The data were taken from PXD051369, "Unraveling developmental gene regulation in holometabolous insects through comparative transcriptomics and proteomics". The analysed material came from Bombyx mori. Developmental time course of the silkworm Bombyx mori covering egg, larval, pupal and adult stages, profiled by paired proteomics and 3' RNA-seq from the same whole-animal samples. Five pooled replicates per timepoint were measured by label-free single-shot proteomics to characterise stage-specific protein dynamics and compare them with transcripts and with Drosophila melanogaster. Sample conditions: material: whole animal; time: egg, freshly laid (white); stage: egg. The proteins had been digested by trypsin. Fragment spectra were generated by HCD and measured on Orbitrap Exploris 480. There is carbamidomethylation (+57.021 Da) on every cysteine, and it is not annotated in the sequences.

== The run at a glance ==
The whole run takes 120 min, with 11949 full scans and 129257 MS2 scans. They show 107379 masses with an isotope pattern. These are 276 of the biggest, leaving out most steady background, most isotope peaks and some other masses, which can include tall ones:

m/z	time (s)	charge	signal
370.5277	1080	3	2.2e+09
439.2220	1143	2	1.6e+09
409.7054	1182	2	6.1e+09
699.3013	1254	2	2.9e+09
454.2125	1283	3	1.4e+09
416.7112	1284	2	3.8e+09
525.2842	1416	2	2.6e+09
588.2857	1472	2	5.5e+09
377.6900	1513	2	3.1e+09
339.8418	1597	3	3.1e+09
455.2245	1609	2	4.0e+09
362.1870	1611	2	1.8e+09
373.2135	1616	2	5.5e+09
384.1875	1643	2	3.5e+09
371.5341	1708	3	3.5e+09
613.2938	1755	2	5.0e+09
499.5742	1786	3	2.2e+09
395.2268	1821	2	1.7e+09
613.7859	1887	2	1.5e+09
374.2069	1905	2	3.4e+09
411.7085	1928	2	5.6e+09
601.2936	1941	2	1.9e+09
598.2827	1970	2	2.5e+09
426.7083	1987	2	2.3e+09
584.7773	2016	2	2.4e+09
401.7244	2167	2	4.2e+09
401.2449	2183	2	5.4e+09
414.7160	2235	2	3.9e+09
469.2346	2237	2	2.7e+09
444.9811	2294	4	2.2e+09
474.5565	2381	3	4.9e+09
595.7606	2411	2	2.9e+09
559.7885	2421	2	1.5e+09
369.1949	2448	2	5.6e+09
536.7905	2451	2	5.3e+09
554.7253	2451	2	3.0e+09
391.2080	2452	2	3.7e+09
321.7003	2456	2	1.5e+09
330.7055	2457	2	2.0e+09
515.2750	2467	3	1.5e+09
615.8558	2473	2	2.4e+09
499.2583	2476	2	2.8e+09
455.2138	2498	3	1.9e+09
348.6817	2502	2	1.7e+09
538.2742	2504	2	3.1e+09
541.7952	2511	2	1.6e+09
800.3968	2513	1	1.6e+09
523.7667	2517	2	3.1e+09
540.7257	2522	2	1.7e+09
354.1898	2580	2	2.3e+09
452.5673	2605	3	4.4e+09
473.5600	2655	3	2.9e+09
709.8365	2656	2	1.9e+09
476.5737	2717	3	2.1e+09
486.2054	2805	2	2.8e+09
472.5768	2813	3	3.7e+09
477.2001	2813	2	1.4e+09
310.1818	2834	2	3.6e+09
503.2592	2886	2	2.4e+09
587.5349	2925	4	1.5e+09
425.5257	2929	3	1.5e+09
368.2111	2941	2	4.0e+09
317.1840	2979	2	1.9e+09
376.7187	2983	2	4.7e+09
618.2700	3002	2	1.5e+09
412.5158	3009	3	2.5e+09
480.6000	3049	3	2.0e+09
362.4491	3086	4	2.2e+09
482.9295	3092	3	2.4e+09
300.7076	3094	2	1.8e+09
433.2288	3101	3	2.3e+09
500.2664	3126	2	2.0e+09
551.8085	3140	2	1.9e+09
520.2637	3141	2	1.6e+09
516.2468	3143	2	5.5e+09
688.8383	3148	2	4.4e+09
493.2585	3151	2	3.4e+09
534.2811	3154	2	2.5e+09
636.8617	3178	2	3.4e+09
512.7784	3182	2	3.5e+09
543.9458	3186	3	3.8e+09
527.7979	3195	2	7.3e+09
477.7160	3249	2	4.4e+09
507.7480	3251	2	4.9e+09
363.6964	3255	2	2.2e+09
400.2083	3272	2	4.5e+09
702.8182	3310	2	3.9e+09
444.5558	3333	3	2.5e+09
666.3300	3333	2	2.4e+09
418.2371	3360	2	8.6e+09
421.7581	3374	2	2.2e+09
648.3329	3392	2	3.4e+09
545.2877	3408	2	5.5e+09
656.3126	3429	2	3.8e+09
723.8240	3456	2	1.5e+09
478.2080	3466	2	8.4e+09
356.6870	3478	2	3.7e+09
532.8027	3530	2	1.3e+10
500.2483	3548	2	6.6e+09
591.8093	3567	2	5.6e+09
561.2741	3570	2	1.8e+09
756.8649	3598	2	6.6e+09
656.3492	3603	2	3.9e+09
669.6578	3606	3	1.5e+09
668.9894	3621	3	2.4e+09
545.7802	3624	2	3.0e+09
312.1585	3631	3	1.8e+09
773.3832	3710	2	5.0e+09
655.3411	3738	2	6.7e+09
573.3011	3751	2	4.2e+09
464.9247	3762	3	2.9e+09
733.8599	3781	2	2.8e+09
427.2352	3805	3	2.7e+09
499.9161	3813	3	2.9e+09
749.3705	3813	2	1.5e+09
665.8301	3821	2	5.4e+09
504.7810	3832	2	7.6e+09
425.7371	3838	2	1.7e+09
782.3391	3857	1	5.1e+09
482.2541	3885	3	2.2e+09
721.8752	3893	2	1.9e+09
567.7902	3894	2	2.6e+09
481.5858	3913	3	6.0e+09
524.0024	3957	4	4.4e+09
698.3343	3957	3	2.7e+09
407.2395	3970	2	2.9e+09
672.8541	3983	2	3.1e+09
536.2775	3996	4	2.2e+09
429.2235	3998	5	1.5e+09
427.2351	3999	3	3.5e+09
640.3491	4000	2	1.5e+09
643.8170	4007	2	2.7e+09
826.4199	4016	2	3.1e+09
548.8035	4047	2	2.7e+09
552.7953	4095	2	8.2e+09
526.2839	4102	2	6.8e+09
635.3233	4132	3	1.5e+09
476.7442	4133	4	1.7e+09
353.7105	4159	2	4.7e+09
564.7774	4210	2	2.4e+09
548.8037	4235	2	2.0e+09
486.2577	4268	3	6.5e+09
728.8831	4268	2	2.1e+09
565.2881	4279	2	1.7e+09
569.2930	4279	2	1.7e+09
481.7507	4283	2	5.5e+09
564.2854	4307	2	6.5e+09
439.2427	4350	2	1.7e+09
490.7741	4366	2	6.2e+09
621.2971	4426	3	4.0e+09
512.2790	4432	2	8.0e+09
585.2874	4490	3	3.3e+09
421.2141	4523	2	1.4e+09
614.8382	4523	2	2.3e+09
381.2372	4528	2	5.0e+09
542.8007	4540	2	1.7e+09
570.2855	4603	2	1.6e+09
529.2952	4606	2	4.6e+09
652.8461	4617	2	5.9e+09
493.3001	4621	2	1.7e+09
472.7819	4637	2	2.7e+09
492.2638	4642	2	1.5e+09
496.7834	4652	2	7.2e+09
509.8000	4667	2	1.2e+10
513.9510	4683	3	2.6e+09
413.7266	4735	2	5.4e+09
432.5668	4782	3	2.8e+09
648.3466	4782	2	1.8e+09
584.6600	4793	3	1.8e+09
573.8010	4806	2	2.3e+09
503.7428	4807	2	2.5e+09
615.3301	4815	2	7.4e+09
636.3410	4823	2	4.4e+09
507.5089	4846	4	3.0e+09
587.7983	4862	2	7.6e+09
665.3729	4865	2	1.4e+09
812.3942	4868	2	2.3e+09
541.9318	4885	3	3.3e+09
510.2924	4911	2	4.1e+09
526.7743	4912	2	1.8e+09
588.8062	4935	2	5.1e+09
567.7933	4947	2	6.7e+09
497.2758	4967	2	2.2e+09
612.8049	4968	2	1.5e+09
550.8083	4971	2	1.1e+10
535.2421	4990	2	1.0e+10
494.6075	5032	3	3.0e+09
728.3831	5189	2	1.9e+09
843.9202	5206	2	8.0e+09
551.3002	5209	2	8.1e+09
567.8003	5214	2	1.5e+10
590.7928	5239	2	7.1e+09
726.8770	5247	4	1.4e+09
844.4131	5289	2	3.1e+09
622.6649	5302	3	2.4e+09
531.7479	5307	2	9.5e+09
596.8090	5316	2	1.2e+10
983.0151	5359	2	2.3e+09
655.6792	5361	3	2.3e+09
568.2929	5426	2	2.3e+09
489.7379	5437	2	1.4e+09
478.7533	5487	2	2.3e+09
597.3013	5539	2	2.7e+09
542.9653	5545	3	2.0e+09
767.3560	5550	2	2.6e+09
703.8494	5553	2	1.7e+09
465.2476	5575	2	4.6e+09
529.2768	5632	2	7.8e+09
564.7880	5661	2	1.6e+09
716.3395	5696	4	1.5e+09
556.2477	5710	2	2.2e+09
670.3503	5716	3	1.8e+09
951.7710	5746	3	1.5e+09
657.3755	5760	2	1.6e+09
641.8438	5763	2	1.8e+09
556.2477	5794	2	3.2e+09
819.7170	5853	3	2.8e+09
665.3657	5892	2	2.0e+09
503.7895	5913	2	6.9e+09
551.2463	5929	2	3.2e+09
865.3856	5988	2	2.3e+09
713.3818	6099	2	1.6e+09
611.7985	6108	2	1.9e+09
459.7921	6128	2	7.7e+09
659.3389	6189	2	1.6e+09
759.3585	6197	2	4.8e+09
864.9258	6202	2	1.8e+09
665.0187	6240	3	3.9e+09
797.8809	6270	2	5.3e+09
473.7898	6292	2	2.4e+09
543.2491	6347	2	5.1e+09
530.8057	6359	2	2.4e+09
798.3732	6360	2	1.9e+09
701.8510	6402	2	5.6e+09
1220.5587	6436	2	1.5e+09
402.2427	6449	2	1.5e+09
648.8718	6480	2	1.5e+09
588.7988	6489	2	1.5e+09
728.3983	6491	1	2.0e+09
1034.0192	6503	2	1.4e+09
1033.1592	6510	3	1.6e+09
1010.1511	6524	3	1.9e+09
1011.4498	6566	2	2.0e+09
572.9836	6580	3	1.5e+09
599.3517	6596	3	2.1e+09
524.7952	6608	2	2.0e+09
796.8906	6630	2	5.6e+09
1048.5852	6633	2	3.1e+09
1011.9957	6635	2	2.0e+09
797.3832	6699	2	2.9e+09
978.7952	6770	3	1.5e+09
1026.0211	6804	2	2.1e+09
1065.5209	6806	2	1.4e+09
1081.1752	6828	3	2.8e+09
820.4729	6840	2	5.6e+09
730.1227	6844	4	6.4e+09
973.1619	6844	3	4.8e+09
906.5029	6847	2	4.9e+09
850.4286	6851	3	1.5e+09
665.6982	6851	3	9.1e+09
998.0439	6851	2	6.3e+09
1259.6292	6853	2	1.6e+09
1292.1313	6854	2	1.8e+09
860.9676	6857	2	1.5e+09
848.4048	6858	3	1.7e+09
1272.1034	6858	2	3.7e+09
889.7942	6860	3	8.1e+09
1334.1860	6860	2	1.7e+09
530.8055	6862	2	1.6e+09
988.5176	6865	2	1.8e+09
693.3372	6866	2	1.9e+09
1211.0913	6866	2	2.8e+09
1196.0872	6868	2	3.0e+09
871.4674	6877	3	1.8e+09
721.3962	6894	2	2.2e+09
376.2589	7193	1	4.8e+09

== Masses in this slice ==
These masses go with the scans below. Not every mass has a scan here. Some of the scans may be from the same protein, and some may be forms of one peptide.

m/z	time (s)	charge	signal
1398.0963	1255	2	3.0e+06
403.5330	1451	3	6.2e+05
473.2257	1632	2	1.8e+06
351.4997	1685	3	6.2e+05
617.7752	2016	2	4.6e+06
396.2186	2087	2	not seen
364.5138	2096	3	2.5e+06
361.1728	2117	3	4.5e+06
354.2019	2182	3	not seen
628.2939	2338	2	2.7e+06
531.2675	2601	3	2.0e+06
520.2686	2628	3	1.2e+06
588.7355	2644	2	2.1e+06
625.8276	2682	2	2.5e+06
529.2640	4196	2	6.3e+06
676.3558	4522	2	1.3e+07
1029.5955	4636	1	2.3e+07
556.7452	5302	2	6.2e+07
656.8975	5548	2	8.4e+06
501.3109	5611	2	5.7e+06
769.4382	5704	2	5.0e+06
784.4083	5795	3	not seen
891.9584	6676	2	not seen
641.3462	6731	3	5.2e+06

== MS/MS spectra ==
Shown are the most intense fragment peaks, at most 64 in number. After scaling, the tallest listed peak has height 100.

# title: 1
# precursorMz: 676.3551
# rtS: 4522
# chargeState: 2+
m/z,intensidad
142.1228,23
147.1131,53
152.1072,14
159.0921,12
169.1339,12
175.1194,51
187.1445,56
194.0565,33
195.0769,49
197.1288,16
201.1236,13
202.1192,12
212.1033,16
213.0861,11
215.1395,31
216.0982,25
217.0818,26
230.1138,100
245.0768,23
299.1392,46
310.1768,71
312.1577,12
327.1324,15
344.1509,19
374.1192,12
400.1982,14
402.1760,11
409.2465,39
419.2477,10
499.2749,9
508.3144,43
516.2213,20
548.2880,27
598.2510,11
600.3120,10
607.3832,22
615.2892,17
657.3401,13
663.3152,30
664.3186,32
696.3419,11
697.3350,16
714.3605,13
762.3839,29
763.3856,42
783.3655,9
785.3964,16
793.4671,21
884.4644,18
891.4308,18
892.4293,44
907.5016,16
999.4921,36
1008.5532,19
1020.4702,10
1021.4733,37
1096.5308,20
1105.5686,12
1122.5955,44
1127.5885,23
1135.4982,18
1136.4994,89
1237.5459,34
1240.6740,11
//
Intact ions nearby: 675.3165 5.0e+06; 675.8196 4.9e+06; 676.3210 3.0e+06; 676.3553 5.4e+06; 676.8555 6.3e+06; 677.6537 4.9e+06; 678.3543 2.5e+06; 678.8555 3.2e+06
Putative peptide: TQNTNWVVVYK
Est. probability: 99%
Explained peaks: 230.1138 -> b2 | 310.1768 -> y2 | 147.1131 -> y1 | 1122.5955 -> y9 | 508.3144 -> y4 | 409.2465 -> y3 | 607.3832 -> y5 | 793.4671 -> y6 | 516.2213 -> NTNW internal | 1008.5532 -> y8 | 212.1033 -> b2-H2O | 907.5016 -> y7 | 327.1324 -> b3-NH3 | 400.1982 -> NWV internal | 202.1192 -> a2 | 1105.5686 -> y9-NH3 | 159.0921 -> imm W | 402.1760 -> TNW internal | 213.0861 -> b2-NH3
Likely co-fragmented peptide: YYEANM(ox)IKDVQFTYAR (3+), giving 175.1194 -> y1 | 657.3401 -> y5 | 785.3964 -> y6 | 884.4644 -> y7 | 999.4921 -> y8 | 1127.5885 -> y9 | 1240.6740 -> y10

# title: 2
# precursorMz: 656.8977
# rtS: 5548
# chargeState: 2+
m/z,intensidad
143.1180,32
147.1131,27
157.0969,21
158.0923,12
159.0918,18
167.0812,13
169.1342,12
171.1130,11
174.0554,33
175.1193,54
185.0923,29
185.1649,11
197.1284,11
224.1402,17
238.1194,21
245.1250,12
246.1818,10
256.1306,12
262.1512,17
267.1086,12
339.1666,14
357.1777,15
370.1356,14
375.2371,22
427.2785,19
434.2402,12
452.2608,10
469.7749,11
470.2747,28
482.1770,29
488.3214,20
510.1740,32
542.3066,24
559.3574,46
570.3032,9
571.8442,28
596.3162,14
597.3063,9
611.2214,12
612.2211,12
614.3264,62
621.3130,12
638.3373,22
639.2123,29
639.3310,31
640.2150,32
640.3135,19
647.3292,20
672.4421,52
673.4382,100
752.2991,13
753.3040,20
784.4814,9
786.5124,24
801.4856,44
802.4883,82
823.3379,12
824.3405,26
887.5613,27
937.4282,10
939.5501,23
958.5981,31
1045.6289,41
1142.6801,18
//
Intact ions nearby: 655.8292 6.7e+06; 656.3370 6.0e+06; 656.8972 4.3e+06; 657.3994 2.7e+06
Putative peptide: AVPSATLGSLGLVK
Est. probability: 99%
Explained peaks: 1045.6289 -> y11 | 143.1180 -> a2 | 958.5981 -> y10 | 571.8442 -> y12²⁺ | 147.1131 -> y1 | 887.5613 -> y9 | 786.5124 -> y8 | 1142.6801 -> y12 | 171.1130 -> b2 | 246.1818 -> y2

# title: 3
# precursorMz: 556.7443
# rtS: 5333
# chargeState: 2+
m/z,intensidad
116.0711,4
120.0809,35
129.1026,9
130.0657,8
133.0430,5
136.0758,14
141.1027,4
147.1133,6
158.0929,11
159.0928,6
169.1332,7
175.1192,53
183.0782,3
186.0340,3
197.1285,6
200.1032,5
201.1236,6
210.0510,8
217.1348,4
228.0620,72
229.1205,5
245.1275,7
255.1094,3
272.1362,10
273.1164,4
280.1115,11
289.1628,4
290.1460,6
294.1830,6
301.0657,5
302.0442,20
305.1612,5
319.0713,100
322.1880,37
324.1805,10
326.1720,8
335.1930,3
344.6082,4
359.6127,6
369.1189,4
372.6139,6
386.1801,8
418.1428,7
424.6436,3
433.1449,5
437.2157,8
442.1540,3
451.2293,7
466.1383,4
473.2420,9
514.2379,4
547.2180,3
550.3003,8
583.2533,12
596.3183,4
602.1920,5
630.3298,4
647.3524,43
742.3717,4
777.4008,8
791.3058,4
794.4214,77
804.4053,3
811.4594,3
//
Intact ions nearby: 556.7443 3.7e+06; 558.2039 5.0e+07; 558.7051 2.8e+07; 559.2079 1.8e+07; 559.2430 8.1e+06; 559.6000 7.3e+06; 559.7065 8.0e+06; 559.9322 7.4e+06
Putative peptide: none found

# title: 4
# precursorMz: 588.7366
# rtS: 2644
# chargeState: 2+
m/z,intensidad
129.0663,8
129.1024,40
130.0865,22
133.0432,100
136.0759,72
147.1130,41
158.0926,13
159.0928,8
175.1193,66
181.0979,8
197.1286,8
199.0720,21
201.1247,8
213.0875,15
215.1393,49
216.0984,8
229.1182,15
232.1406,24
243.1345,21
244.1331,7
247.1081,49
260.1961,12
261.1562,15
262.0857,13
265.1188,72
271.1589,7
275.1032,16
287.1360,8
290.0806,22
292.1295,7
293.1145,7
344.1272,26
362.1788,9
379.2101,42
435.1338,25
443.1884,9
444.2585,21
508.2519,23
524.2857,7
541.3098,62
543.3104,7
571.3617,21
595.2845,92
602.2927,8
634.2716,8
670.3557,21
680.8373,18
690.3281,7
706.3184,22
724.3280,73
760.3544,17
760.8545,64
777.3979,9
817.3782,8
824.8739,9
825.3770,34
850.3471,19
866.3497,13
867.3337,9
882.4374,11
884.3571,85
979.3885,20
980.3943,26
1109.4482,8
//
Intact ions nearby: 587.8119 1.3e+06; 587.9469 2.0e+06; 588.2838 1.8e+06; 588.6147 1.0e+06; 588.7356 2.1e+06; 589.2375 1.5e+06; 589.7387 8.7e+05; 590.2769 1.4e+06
Putative peptide: EYCESEFGR
Est. probability: 99%
Explained peaks: 133.0432 -> imm C(cam) | 595.2845 -> y5 | 884.3571 -> y7 | 724.3280 -> y6 | 136.0759 -> imm Y | 265.1188 -> a2 | 175.1193 -> y1 | 379.2101 -> y3 | 435.1338 -> b3-H2O | 232.1406 -> y2 | 508.2519 -> y4 | 290.0806 -> CE internal | 706.3184 -> y6-H2O | 275.1032 -> b2-H2O | 158.0926 -> y1-NH3 | 262.0857 -> CE-CO internal | 866.3497 -> y7-H2O | 362.1788 -> y3-NH3 | 867.3337 -> y7-NH3 | 293.1145 -> b2
Likely co-fragmented peptide: IECGTRYPDEPPTAR (3+), giving 243.1345 -> b2 | 444.2585 -> y4 | 541.3098 -> y5 | 670.3557 -> y6 | 882.4374 -> y8

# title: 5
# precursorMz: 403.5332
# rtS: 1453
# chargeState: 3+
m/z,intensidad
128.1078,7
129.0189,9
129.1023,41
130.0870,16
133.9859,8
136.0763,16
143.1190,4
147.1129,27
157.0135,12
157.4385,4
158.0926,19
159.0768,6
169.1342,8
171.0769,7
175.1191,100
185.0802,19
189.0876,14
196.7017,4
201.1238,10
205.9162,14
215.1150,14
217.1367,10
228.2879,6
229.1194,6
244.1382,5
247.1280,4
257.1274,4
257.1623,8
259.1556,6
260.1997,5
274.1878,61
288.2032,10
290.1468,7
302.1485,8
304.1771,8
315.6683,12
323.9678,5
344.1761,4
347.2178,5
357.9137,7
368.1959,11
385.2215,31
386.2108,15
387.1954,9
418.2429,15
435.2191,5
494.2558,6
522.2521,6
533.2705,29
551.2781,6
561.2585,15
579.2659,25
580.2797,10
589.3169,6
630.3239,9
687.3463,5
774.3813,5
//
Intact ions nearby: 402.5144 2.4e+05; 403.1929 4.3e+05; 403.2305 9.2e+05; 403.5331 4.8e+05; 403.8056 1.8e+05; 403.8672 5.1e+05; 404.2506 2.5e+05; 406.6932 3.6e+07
Putative peptide: RFMSGPDKDR
Est. probability: 99%
Explained peaks: 175.1191 -> y1 | 533.2705 -> y4 | 158.0926 -> y1-NH3 | 561.2585 -> b5-H2O | 418.2429 -> y3 | 315.6683 -> y5²⁺ | 630.3239 -> y5 | 304.1771 -> b2 | 290.1468 -> y2 | 494.2558 -> a4 | 522.2521 -> b4 | 687.3463 -> y6 | 774.3813 -> y7 | 435.2191 -> b3 | 344.1761 -> y6²⁺

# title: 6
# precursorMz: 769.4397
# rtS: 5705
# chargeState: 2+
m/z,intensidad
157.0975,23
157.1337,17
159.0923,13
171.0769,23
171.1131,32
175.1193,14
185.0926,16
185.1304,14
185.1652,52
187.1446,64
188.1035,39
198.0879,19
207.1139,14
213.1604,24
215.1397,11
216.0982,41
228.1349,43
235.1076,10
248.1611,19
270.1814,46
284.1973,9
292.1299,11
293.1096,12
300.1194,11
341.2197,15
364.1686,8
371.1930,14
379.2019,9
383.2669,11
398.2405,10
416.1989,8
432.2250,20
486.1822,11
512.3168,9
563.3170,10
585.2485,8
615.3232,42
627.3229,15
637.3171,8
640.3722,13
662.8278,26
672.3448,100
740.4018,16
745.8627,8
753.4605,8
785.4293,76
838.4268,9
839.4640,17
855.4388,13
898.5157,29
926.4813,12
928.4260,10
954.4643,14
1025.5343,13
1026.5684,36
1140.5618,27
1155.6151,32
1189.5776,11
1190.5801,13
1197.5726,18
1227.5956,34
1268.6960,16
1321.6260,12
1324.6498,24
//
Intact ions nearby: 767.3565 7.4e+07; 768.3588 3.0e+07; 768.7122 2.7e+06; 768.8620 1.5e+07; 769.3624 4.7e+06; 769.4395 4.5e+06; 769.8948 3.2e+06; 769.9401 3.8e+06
Putative peptide: AVVLEQILGPGGGTAR
Est. probability: 99%
Explained peaks: 672.3448 -> y8 | 785.4293 -> y9 | 270.1814 -> b3 | 615.3232 -> y7 | 216.0982 -> GGT internal | 1026.5684 -> y11 | 1155.6151 -> y12 | 171.1131 -> b2 | 898.5157 -> y10 | 198.0879 -> GGT-H2O internal | 1268.6960 -> y13 | 175.1193 -> y1 | 371.1930 -> LEQ internal | 640.3722 -> b6 | 383.2669 -> b4 | 512.3168 -> b5 | 284.1973 -> ILG internal | 753.4605 -> b7

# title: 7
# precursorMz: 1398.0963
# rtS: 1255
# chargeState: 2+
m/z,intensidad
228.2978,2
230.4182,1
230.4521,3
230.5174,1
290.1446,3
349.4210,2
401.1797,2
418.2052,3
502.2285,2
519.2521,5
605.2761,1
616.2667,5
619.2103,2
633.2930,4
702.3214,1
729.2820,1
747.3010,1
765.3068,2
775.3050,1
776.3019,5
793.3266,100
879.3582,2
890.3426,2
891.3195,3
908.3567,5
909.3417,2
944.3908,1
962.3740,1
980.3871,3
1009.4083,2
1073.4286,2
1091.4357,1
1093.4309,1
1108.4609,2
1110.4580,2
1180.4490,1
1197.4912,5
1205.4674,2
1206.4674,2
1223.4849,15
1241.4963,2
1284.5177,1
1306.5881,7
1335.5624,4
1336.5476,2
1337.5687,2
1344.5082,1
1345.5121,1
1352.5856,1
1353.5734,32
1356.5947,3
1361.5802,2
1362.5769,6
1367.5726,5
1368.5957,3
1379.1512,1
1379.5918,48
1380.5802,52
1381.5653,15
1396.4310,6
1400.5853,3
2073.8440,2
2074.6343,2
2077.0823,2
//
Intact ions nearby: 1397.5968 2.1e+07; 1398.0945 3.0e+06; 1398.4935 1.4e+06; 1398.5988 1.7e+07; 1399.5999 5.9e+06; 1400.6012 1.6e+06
Putative peptide: none found

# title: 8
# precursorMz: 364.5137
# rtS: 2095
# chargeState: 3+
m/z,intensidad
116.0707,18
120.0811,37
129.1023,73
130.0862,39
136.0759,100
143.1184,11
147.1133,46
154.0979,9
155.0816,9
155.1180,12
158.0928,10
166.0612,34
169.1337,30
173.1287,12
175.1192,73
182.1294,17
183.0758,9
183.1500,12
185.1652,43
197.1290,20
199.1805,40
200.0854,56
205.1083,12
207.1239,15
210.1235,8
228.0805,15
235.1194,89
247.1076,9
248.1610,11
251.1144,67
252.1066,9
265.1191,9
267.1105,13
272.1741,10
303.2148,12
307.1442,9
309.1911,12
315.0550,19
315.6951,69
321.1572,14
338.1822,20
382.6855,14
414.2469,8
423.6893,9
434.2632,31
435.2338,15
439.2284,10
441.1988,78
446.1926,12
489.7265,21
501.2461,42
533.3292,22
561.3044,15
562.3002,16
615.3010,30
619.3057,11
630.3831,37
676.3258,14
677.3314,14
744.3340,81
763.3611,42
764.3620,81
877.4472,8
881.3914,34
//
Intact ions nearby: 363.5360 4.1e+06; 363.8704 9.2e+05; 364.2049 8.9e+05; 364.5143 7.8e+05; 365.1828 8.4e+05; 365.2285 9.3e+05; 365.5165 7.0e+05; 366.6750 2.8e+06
Putative peptide: IPHENYYR
Est. probability: 99%
Explained peaks: 136.0759 -> imm Y | 744.3340 -> y5 | 441.1988 -> y6²⁺ | 175.1192 -> y1 | 501.2461 -> y3 | 881.3914 -> y6 | 489.7265 -> y7²⁺ | 338.1822 -> y2 | 321.1572 -> y2-NH3 | 183.1500 -> a2 | 158.0928 -> y1-NH3

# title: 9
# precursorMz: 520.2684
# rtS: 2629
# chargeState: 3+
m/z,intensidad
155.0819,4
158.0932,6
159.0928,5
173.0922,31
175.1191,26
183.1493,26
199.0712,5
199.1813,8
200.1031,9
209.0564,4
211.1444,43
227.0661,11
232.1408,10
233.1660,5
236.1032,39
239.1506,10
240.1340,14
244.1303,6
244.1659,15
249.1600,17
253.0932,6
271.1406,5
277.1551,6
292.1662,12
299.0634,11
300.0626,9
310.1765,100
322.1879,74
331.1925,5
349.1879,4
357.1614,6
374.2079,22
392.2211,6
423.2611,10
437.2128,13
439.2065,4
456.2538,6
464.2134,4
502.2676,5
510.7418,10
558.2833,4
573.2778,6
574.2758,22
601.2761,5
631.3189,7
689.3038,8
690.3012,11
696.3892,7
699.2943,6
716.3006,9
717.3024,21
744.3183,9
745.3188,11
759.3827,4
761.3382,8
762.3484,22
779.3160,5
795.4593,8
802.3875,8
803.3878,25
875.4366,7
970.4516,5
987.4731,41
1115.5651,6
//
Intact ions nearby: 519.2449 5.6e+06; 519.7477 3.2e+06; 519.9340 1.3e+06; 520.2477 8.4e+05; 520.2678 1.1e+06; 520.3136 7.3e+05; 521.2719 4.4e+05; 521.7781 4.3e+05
Putative peptide: TAAAQKPMQWNSPK at M+1
Est. probability: 99%
Explained peaks: 987.4731 -> y8 | 173.0922 -> b2 | 244.1659 -> y2 | 631.3189 -> y5 | 244.1303 -> b3 | 277.1551 -> b6-H2O²⁺ | 1115.5651 -> y9 | 970.4516 -> y8-NH3 | 331.1925 -> y3 | 159.0928 -> imm W | 155.0819 -> b2-H2O | 558.2833 -> y9²⁺ | 759.3827 -> y6

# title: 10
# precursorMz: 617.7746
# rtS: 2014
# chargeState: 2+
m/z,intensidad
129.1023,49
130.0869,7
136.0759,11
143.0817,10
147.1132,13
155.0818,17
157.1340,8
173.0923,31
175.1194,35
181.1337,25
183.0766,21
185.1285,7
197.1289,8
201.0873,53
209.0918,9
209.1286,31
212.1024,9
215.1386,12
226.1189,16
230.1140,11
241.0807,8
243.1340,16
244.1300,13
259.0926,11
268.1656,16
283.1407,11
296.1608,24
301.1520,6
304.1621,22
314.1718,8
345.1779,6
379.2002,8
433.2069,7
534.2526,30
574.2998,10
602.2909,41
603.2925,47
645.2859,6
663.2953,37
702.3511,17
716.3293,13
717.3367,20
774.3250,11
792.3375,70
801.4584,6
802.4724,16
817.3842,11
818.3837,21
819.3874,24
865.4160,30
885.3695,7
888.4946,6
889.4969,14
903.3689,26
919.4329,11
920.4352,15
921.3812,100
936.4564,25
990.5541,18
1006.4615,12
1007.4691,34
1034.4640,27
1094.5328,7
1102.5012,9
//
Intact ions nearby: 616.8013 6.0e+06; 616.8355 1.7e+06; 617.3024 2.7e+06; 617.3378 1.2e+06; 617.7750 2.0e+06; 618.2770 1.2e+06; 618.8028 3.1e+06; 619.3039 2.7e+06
Putative peptide: EAIEEETEER
Est. probability: 99%
Explained peaks: 921.3812 -> y7 | 792.3375 -> y6 | 201.0873 -> b2 | 663.2953 -> y5 | 175.1194 -> y1 | 173.0923 -> a2 | 534.2526 -> y4 | 1034.4640 -> y8 | 903.3689 -> y7-H2O | 296.1608 -> b3-H2O | 304.1621 -> y2 | 183.0766 -> b2-H2O | 243.1340 -> IE internal | 215.1386 -> IE-CO internal | 259.0926 -> EE internal | 774.3250 -> y6-H2O | 241.0807 -> EE-H2O internal | 157.1340 -> AI-CO internal | 314.1718 -> b3 | 433.2069 -> y3 | 185.1285 -> AI internal | 645.2859 -> y5-H2O

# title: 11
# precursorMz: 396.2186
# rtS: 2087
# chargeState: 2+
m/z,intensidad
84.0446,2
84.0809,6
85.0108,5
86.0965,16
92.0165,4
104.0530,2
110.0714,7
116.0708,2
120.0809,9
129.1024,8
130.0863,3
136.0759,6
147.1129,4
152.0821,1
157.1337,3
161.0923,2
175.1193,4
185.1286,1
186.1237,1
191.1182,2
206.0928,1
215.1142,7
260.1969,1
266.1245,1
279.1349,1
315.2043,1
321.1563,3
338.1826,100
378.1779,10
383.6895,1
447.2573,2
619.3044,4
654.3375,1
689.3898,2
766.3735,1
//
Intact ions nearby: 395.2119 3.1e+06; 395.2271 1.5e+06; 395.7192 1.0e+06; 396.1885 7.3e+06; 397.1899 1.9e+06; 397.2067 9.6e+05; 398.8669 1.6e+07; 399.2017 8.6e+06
Putative peptide: unidentified

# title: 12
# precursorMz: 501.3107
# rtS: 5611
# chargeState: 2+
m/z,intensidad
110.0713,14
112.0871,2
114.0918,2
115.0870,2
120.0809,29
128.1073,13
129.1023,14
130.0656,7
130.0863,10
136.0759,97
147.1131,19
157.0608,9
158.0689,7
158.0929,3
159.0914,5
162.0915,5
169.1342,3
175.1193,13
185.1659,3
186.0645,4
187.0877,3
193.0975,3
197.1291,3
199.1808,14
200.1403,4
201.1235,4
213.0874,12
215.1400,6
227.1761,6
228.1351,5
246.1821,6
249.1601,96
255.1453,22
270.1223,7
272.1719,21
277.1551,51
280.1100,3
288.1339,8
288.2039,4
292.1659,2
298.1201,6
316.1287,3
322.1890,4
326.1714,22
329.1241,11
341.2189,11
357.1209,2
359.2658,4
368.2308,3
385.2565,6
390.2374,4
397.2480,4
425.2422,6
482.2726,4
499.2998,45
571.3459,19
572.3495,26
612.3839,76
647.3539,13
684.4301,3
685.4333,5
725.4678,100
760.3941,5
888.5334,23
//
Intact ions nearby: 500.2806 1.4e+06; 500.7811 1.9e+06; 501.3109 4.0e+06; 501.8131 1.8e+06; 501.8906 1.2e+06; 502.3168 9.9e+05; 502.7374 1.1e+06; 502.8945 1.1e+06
Putative peptide: LYIINIPR
Est. probability: 99%
Explained peaks: 725.4678 -> y6 | 136.0759 -> imm Y | 249.1601 -> a2 | 612.3839 -> y5 | 277.1551 -> b2 | 499.2998 -> y4 | 888.5334 -> y7 | 255.1453 -> y2-NH3 | 272.1719 -> y2 | 199.1808 -> II-CO internal | 175.1193 -> y1 | 341.2189 -> IIN internal | 227.1761 -> II internal | 385.2565 -> y3 | 228.1351 -> IN internal | 390.2374 -> b3 | 482.2726 -> y4-NH3 | 200.1403 -> IN-CO internal | 368.2308 -> y3-NH3 | 158.0929 -> y1-NH3 | 112.0871 -> imm R-NH3

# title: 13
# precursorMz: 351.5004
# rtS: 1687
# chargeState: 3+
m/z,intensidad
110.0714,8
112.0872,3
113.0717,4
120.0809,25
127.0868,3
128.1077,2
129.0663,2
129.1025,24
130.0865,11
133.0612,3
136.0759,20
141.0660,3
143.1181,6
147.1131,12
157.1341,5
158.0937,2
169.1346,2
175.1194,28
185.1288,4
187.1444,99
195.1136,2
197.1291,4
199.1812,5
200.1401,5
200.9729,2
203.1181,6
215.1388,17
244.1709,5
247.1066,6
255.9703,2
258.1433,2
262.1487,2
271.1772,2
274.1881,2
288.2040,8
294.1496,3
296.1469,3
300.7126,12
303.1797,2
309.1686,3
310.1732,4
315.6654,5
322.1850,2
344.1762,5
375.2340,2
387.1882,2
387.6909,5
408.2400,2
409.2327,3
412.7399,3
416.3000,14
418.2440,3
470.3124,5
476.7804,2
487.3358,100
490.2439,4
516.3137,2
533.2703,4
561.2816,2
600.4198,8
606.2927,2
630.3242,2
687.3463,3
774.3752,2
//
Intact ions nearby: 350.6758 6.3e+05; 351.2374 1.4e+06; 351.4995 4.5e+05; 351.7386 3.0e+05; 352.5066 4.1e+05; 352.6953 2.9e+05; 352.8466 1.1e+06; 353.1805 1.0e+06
Compared with scan 5, the neutral mass is about 156.10 Da lighter. Shared peaks include scan 5's y1, y3, y4, y5, y5²⁺, y6, y6²⁺ and y7.
Putative peptide: FMSGPDKDR
Est. probability: 99%
Explained peaks: 175.1194 -> y1 | 120.0809 -> imm F | 344.1762 -> y6²⁺ | 315.6654 -> y5²⁺ | 387.6909 -> y7²⁺ | 533.2703 -> y4 | 112.0872 -> imm R-NH3 | 687.3463 -> y6 | 418.2440 -> y3 | 158.0937 -> y1-NH3 | 774.3752 -> y7 | 630.3242 -> y5

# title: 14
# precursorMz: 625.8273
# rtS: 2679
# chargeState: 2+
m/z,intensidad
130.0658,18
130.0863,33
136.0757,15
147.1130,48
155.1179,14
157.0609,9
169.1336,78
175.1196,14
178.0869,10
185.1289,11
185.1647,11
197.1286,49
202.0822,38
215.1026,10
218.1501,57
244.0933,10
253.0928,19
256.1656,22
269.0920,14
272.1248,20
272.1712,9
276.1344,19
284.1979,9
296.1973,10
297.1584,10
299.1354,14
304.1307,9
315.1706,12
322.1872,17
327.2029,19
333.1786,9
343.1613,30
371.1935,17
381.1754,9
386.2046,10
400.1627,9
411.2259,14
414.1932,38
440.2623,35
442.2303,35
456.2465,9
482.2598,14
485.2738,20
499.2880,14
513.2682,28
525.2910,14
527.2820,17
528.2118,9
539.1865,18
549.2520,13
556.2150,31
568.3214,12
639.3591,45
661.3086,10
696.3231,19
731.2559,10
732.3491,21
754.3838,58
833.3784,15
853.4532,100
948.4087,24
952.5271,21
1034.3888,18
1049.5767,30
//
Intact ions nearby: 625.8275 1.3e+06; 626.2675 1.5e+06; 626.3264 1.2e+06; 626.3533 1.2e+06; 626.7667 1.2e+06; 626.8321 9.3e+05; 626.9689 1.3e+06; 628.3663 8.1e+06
Putative peptide: SNPVVDAQPAPR
Est. probability: 99%
Explained peaks: 853.4532 -> y8 | 754.3838 -> y7 | 639.3591 -> y6 | 202.0822 -> b2 | 440.2623 -> y4 | 1049.5767 -> y10 | 952.5271 -> y9 | 525.2910 -> y10²⁺ | 482.2598 -> PVVDA internal | 411.2259 -> PVVD internal | 175.1196 -> y1 | 299.1354 -> b3 | 568.3214 -> y5 | 297.1584 -> AQP internal | 296.1973 -> PVV internal | 381.1754 -> b4-NH3 | 272.1712 -> y2

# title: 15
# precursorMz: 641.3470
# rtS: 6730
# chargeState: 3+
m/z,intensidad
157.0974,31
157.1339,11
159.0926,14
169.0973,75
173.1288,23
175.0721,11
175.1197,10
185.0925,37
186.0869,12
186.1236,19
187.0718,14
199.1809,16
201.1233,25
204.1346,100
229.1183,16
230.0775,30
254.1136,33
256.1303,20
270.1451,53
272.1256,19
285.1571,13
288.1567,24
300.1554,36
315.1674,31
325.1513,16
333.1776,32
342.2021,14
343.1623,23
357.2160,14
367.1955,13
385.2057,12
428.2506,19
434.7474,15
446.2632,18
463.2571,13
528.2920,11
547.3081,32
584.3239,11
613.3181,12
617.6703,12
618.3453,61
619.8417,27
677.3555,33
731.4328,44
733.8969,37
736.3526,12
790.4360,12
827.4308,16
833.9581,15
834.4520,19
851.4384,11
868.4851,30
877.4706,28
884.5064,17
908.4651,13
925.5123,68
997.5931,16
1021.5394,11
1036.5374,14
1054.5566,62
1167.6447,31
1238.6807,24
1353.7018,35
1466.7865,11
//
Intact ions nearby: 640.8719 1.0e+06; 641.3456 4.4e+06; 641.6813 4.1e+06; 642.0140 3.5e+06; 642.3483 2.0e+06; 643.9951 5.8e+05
Putative peptide: APSSLLDALEGHLATLEGK
Est. probability: 99%
Explained peaks: 204.1346 -> y2 | 169.0973 -> b2 | 925.5123 -> y9 | 1054.5566 -> b11 | 618.3453 -> y6 | 270.1451 -> SSL-H2O internal | 731.4328 -> y7 | 185.0925 -> PS internal | 733.8969 -> y14²⁺ | 300.1554 -> LDA internal | 1353.7018 -> y13 | 254.1136 -> PSS-H2O internal | 677.3555 -> y13²⁺ | 333.1776 -> y3 | 547.3081 -> y5 | 157.0974 -> PS-CO internal | 315.1674 -> y3-H2O | 1167.6447 -> y11 | 868.4851 -> b9 | 877.4706 -> y17²⁺ | 619.8417 -> y12²⁺ | 201.1233 -> SL internal | 1238.6807 -> y12 | 288.1567 -> SSL internal | 343.1623 -> b4 | 173.1288 -> SL-CO internal | 256.1303 -> b3 | 428.2506 -> y4-H2O | 186.1236 -> y2-H2O | 272.1256 -> PSS internal | 446.2632 -> y4 | 325.1513 -> b4-H2O | 229.1183 -> LD internal | 434.7474 -> y8²⁺ | 833.9581 -> y16²⁺ | 357.2160 -> y7-H2O²⁺ | 1036.5374 -> b11-H2O | 187.0718 -> DA internal | 342.2021 -> LLD internal | 463.2571 -> y9²⁺ | 790.4360 -> y15²⁺ | 617.6703 -> y18³⁺ | 385.2057 -> PSSL internal | 613.3181 -> PSSLLD internal | 175.0721 -> SS internal | 1466.7865 -> y14 | 584.3239 -> y11²⁺

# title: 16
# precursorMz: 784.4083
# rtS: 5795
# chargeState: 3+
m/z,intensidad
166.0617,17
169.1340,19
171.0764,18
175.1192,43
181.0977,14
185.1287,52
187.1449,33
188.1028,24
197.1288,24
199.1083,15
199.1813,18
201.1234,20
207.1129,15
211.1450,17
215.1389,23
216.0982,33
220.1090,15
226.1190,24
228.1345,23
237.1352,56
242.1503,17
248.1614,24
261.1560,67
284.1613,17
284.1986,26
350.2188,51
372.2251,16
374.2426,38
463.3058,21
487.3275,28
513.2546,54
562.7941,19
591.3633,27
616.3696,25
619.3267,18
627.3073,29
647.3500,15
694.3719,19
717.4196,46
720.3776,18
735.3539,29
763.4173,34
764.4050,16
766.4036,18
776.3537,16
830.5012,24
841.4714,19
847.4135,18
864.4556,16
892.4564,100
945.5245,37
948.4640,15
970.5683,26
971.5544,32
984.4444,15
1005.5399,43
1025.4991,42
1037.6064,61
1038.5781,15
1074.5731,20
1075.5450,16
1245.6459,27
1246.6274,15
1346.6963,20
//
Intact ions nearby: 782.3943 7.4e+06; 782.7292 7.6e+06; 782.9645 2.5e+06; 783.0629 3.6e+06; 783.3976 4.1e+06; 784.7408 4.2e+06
Putative peptide: VHLLQGDELTGNEDLTEIINK
Est. probability: 99%
Explained peaks: 892.4564 -> b8 | 261.1560 -> y2 | 237.1352 -> b2 | 350.2188 -> b3 | 717.4196 -> y6 | 1005.5399 -> b9 | 374.2426 -> y3 | 945.5245 -> y8 | 763.4173 -> b7 | 487.3275 -> y4 | 1245.6459 -> y11 | 591.3633 -> b5 | 616.3696 -> y5 | 830.5012 -> y7 | 463.3058 -> b4 | 1074.5731 -> y9 | 1346.6963 -> y12 | 864.4556 -> a8

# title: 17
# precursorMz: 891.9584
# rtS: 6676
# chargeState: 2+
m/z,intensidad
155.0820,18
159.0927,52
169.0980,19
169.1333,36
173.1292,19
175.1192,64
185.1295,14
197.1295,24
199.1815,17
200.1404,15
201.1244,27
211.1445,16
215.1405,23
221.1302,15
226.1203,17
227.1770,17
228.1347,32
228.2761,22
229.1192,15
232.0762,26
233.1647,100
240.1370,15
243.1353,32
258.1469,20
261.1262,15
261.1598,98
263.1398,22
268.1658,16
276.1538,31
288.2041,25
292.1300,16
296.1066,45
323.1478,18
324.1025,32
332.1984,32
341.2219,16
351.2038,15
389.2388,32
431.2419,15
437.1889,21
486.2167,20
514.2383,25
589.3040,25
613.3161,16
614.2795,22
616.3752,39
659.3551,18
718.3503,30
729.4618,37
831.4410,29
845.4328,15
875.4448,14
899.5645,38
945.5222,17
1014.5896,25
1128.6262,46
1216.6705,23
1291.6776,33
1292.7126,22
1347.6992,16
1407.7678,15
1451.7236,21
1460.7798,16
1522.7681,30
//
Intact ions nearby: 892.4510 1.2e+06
Putative peptide: LFACYNDGIINLLEK
Est. probability: 99%
Explained peaks: 233.1647 -> a2 | 261.1598 -> b2 | 1128.6262 -> y10 | 616.3752 -> y5 | 899.5645 -> y8 | 729.4618 -> y6 | 1291.6776 -> y11 | 389.2388 -> y3 | 332.1984 -> b3 | 276.1538 -> y2 | 1522.7681 -> y13 | 1014.5896 -> y9 | 1451.7236 -> y12 | 258.1469 -> y2-H2O | 341.2219 -> IIN internal

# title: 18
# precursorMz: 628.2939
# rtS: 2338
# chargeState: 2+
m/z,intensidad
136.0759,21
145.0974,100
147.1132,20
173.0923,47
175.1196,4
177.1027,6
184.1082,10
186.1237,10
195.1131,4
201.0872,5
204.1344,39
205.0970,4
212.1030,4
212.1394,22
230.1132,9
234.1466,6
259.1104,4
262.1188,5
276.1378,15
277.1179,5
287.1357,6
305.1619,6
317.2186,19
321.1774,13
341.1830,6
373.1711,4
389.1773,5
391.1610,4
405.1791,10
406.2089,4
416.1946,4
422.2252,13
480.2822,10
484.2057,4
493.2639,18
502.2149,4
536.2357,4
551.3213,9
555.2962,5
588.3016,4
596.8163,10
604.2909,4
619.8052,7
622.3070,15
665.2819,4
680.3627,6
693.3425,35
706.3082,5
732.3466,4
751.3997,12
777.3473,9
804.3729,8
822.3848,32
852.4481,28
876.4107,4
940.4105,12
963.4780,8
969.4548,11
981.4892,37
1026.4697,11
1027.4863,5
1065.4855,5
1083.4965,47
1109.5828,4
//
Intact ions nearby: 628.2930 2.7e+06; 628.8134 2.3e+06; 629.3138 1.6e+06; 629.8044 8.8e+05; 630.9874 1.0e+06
Putative peptide: TAGGFEAEATSSK
Est. probability: 99%
Explained peaks: 145.0974 -> a2 | 1083.4965 -> y11 | 173.0923 -> b2 | 693.3425 -> y7 | 822.3848 -> y8 | 147.1132 -> y1 | 493.2639 -> y5 | 622.3070 -> y6 | 422.2252 -> y4 | 321.1774 -> y3 | 1026.4697 -> y10 | 969.4548 -> y9 | 230.1132 -> b3 | 804.3729 -> y8-H2O | 234.1466 -> y2 | 287.1357 -> b4 | 177.1027 -> GF-CO internal | 277.1179 -> FE internal | 201.0872 -> EA internal | 262.1188 -> GGF internal | 1065.4855 -> y11-H2O | 416.1946 -> b5-H2O | 373.1711 -> AEAT internal | 391.1610 -> GGFE internal | 604.2909 -> y6-H2O | 212.1030 -> b3-H2O | 259.1104 -> FE-H2O internal | 205.0970 -> GF internal
Likely co-fragmented peptide: M(ox)KETAEAYLGK (2+), giving 204.1344 -> y2 | 276.1378 -> b2 | 317.2186 -> y3 | 405.1791 -> b3 | 480.2822 -> y4 | 551.3213 -> y5 | 680.3627 -> y6 | 706.3082 -> b6 | 751.3997 -> y7 | 777.3473 -> b7 | 852.4481 -> y8 | 940.4105 -> b8 | 981.4892 -> y9 | 1109.5828 -> y10

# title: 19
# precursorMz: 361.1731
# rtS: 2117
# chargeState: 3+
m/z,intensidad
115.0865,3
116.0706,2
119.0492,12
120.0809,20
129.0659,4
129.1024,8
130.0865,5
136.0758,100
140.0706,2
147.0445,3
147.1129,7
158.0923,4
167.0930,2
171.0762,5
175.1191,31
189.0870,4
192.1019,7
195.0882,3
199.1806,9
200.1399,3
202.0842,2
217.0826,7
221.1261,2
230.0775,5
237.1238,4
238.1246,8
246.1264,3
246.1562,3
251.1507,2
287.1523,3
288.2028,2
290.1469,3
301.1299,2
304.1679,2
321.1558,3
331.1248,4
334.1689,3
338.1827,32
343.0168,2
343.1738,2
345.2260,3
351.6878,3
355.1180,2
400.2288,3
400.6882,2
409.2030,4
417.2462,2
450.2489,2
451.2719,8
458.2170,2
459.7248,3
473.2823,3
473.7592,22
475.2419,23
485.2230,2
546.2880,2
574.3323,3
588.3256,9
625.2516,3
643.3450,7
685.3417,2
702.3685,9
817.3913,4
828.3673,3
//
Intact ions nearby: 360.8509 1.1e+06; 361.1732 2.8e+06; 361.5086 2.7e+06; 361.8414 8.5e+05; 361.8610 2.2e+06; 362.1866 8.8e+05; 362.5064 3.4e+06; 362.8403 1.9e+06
Putative peptide: YTDNLHYR
Est. probability: 99%
Explained peaks: 136.0758 -> imm Y | 338.1827 -> y2 | 175.1191 -> y1 | 475.2419 -> y3 | 702.3685 -> y5 | 588.3256 -> y4 | 238.1246 -> y3²⁺ | 217.0826 -> TD internal | 230.0775 -> DN internal | 817.3913 -> y6 | 331.1248 -> TDN internal | 158.0923 -> y1-NH3 | 409.2030 -> y6²⁺ | 189.0870 -> TD-CO internal | 237.1238 -> a2 | 351.6878 -> y5²⁺ | 459.7248 -> y7²⁺ | 321.1558 -> y2-NH3 | 202.0842 -> DN-CO internal | 458.2170 -> y3-NH3 | 685.3417 -> y5-NH3 | 343.1738 -> y5-NH3²⁺ | 400.6882 -> y6-NH3²⁺ | 301.1299 -> HY internal | 251.1507 -> LH internal

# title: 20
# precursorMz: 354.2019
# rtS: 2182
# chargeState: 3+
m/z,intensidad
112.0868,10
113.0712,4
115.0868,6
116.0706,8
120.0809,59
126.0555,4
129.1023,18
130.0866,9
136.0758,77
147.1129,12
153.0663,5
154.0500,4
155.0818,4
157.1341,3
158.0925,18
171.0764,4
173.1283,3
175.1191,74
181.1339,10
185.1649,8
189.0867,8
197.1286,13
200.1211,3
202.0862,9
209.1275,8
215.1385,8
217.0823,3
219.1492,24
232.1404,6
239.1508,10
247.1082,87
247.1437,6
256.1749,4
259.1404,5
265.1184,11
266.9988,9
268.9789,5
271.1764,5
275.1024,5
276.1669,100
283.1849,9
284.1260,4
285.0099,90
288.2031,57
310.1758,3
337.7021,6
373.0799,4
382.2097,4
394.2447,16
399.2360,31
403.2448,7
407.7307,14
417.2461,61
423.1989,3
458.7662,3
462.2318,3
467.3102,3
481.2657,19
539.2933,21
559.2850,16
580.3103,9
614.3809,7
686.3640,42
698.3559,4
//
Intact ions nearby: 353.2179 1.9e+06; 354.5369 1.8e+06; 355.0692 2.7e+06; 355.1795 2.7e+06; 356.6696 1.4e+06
Putative peptide: VFVRPADTR
Est. probability: 99%
Explained peaks: 276.1669 -> y2 | 175.1191 -> y1 | 120.0809 -> imm F | 219.1492 -> a2 | 481.2657 -> y8²⁺ | 158.0925 -> y1-NH3 | 559.2850 -> y5 | 407.7307 -> y7²⁺ | 112.0868 -> imm R-NH3 | 403.2448 -> FVR internal | 247.1437 -> b2 | 259.1404 -> y2-NH3 | 698.3559 -> y6-NH3 | 284.1260 -> PAD internal | 462.2318 -> y4

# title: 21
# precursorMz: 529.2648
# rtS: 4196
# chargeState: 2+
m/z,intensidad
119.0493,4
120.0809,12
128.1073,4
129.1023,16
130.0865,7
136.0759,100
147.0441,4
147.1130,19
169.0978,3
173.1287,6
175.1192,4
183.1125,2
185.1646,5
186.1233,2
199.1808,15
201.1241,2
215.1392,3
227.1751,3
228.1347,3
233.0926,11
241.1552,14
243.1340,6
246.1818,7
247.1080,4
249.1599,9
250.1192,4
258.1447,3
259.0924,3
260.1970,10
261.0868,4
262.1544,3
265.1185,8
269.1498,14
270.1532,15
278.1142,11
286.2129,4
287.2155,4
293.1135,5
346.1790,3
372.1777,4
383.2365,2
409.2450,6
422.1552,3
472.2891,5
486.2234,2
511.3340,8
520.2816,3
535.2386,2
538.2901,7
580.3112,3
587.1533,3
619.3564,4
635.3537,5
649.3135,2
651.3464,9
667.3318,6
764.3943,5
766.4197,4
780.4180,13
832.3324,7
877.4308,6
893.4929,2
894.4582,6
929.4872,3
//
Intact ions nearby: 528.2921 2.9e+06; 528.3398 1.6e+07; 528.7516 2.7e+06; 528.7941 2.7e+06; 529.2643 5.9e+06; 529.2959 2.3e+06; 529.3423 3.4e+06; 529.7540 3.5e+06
Putative peptide: YNLEEYVK
Est. probability: 99%
Explained peaks: 136.0759 -> imm Y | 147.1130 -> y1 | 129.1023 -> y1-H2O | 780.4180 -> y6 | 278.1142 -> b2 | 265.1185 -> EY-CO internal | 130.0865 -> y1-NH3 | 246.1818 -> y2 | 538.2901 -> y4 | 894.4582 -> y7 | 409.2450 -> y3 | 667.3318 -> y5 | 243.1340 -> LE internal | 877.4308 -> y7-NH3 | 293.1135 -> EY internal | 372.1777 -> LEE internal | 261.0868 -> b2-NH3 | 250.1192 -> a2 | 215.1392 -> LE-CO internal | 259.0924 -> EE internal | 422.1552 -> EEY internal | 228.1347 -> NL internal | 520.2816 -> y4-H2O | 535.2386 -> LEEY internal | 486.2234 -> NLEE internal

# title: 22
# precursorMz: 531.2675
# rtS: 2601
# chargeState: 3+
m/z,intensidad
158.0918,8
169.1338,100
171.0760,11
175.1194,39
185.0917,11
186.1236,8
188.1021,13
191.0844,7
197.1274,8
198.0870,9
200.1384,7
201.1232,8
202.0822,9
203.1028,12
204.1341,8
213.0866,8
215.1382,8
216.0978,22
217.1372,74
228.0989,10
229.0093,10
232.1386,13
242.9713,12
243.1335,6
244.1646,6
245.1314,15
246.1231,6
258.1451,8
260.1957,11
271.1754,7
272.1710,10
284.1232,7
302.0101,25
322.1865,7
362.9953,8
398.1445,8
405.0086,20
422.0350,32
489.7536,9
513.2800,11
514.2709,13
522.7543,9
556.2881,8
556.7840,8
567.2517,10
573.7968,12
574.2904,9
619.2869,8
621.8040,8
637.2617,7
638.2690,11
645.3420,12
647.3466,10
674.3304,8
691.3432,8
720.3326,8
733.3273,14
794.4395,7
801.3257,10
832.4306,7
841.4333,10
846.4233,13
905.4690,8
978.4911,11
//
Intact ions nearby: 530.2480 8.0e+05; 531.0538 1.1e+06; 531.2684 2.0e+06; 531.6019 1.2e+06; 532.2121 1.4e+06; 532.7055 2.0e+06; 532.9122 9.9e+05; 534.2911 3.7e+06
Putative peptide: LMSNPAHSVEHIEK
Est. probability: 90%
Explained peaks: 217.1372 -> a2 | 245.1314 -> b2 | 733.3273 -> b7-H2O | 573.7968 -> y10²⁺ | 978.4911 -> y8 | 841.4333 -> y7 | 489.7536 -> y8²⁺ | 621.8040 -> y11-H2O²⁺ | 258.1451 -> y2-H2O | 674.3304 -> y12²⁺

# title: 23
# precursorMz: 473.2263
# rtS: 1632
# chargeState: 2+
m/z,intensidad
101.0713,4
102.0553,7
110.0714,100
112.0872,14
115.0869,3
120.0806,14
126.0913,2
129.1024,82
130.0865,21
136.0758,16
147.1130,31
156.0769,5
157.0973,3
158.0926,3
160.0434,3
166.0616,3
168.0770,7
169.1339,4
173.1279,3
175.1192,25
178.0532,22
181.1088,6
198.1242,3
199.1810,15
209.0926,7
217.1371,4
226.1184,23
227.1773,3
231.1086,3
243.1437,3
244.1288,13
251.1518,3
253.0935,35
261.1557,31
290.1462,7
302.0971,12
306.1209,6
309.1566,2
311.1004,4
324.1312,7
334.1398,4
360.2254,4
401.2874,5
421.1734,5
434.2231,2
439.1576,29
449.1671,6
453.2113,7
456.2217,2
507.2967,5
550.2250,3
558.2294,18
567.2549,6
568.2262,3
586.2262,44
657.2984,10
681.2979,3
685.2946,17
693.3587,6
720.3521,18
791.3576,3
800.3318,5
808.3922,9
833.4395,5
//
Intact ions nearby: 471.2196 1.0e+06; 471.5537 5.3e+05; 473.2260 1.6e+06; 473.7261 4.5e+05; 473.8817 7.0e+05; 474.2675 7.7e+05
Putative peptide: HDADFVNK
Est. probability: 99%
Explained peaks: 110.0714 -> imm H | 129.1024 -> y1-H2O | 586.2262 -> b5 | 253.0935 -> b2 | 261.1557 -> y2 | 147.1130 -> y1 | 439.1576 -> b4 | 130.0865 -> y1-NH3 | 558.2294 -> a5 | 685.2946 -> b6 | 120.0806 -> imm F | 244.1288 -> y2-NH3 | 302.0971 -> DAD internal | 657.2984 -> a6 | 808.3922 -> y7 | 324.1312 -> b3 | 449.1671 -> DADF internal | 693.3587 -> y6 | 306.1209 -> b3-H2O | 507.2967 -> y4 | 360.2254 -> y3 | 334.1398 -> ADF internal | 243.1437 -> y2-H2O | 791.3576 -> y7-NH3

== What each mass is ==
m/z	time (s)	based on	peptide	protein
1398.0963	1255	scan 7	unassigned	-
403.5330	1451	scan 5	RFMSGPDKDR	Tudor domain-containing protein 1 (A0A8R2HQV4)
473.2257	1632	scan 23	HDADFVNK	mRNA-decapping enzyme C-terminal domain-containing protein (A0A8R1WIW8)
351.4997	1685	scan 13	FMSGPDKDR	Tudor domain-containing protein 1 (A0A8R2HQV4)
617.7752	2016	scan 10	EAIEEETEER	Tudor domain-containing protein 1 (A0A8R2HQV4)
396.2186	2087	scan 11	unassigned	-
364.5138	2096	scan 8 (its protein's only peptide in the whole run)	IPHENYYR	Large ribosomal subunit protein uL15m (A0A8R1WN32) (rests on one peptide)
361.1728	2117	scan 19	YTDNLHYR	Tudor domain-containing protein 1 (A0A8R2HQV4)
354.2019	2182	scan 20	VFVRPADTR	Tudor domain-containing protein 1 (A0A8R2HQV4)
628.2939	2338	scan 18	TAGGFEAEATSSK	Tudor domain-containing protein 1 (A0A8R2HQV4)
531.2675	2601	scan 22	LMSNPAHSVEHIEK	mRNA-decapping enzyme C-terminal domain-containing protein (A0A8R1WIW8)
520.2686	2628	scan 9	TAAAQKPMQWNSPK at M+1	ENTH domain-containing protein (A0A8R2DQD0)
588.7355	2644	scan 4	EYCESEFGR	Tudor domain-containing protein 1 (A0A8R2HQV4)
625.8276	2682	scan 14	SNPVVDAQPAPR	Tudor domain-containing protein 1 (A0A8R2HQV4)
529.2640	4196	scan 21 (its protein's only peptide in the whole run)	YNLEEYVK	Uncharacterized protein (A0A8R2AGW2) (rests on one peptide)
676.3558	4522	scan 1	TQNTNWVVVYK	ENTH domain-containing protein (A0A8R2DQD0)
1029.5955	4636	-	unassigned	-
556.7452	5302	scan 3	unassigned	-
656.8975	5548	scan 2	AVPSATLGSLGLVK	UBX domain-containing protein (A0A8R2M3K9)
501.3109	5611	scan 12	LYIINIPR	Tudor domain-containing protein 1 (A0A8R2HQV4)
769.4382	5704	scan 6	AVVLEQILGPGGGTAR	Tudor domain-containing protein 1 (A0A8R2HQV4)
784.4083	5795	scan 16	VHLLQGDELTGNEDLTEIINK	ENTH domain-containing protein (A0A8R2DQD0)
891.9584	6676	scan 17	LFACYNDGIINLLEK	ENTH domain-containing protein (A0A8R2DQD0)
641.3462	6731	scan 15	APSSLLDALEGHLATLEGK	ENTH domain-containing protein (A0A8R2DQD0)

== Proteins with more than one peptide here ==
- Scans 1, 9, 15, 16 and 17: 5 peptides of ENTH domain-containing protein (A0A8R2DQD0). These scans cover residues 67-77, 215-229, 278-296, 369-389 and 621-634 of its 720 residues.
- Scans 4, 5, 6, 10, 12, 13, 14, 18, 19 and 20: 10 peptides of Tudor domain-containing protein 1 (A0A8R2HQV4). These scans cover residues 51-58, 320-332, 399-408, 438-449, 692-700, 736-743, 929-937, 961-976 and 1030-1039 of its 1069 residues.
- Scans 22 and 23: 2 peptides of mRNA-decapping enzyme C-terminal domain-containing protein (A0A8R1WIW8). These scans cover residues 233-246 and 379-386 of its 403 residues.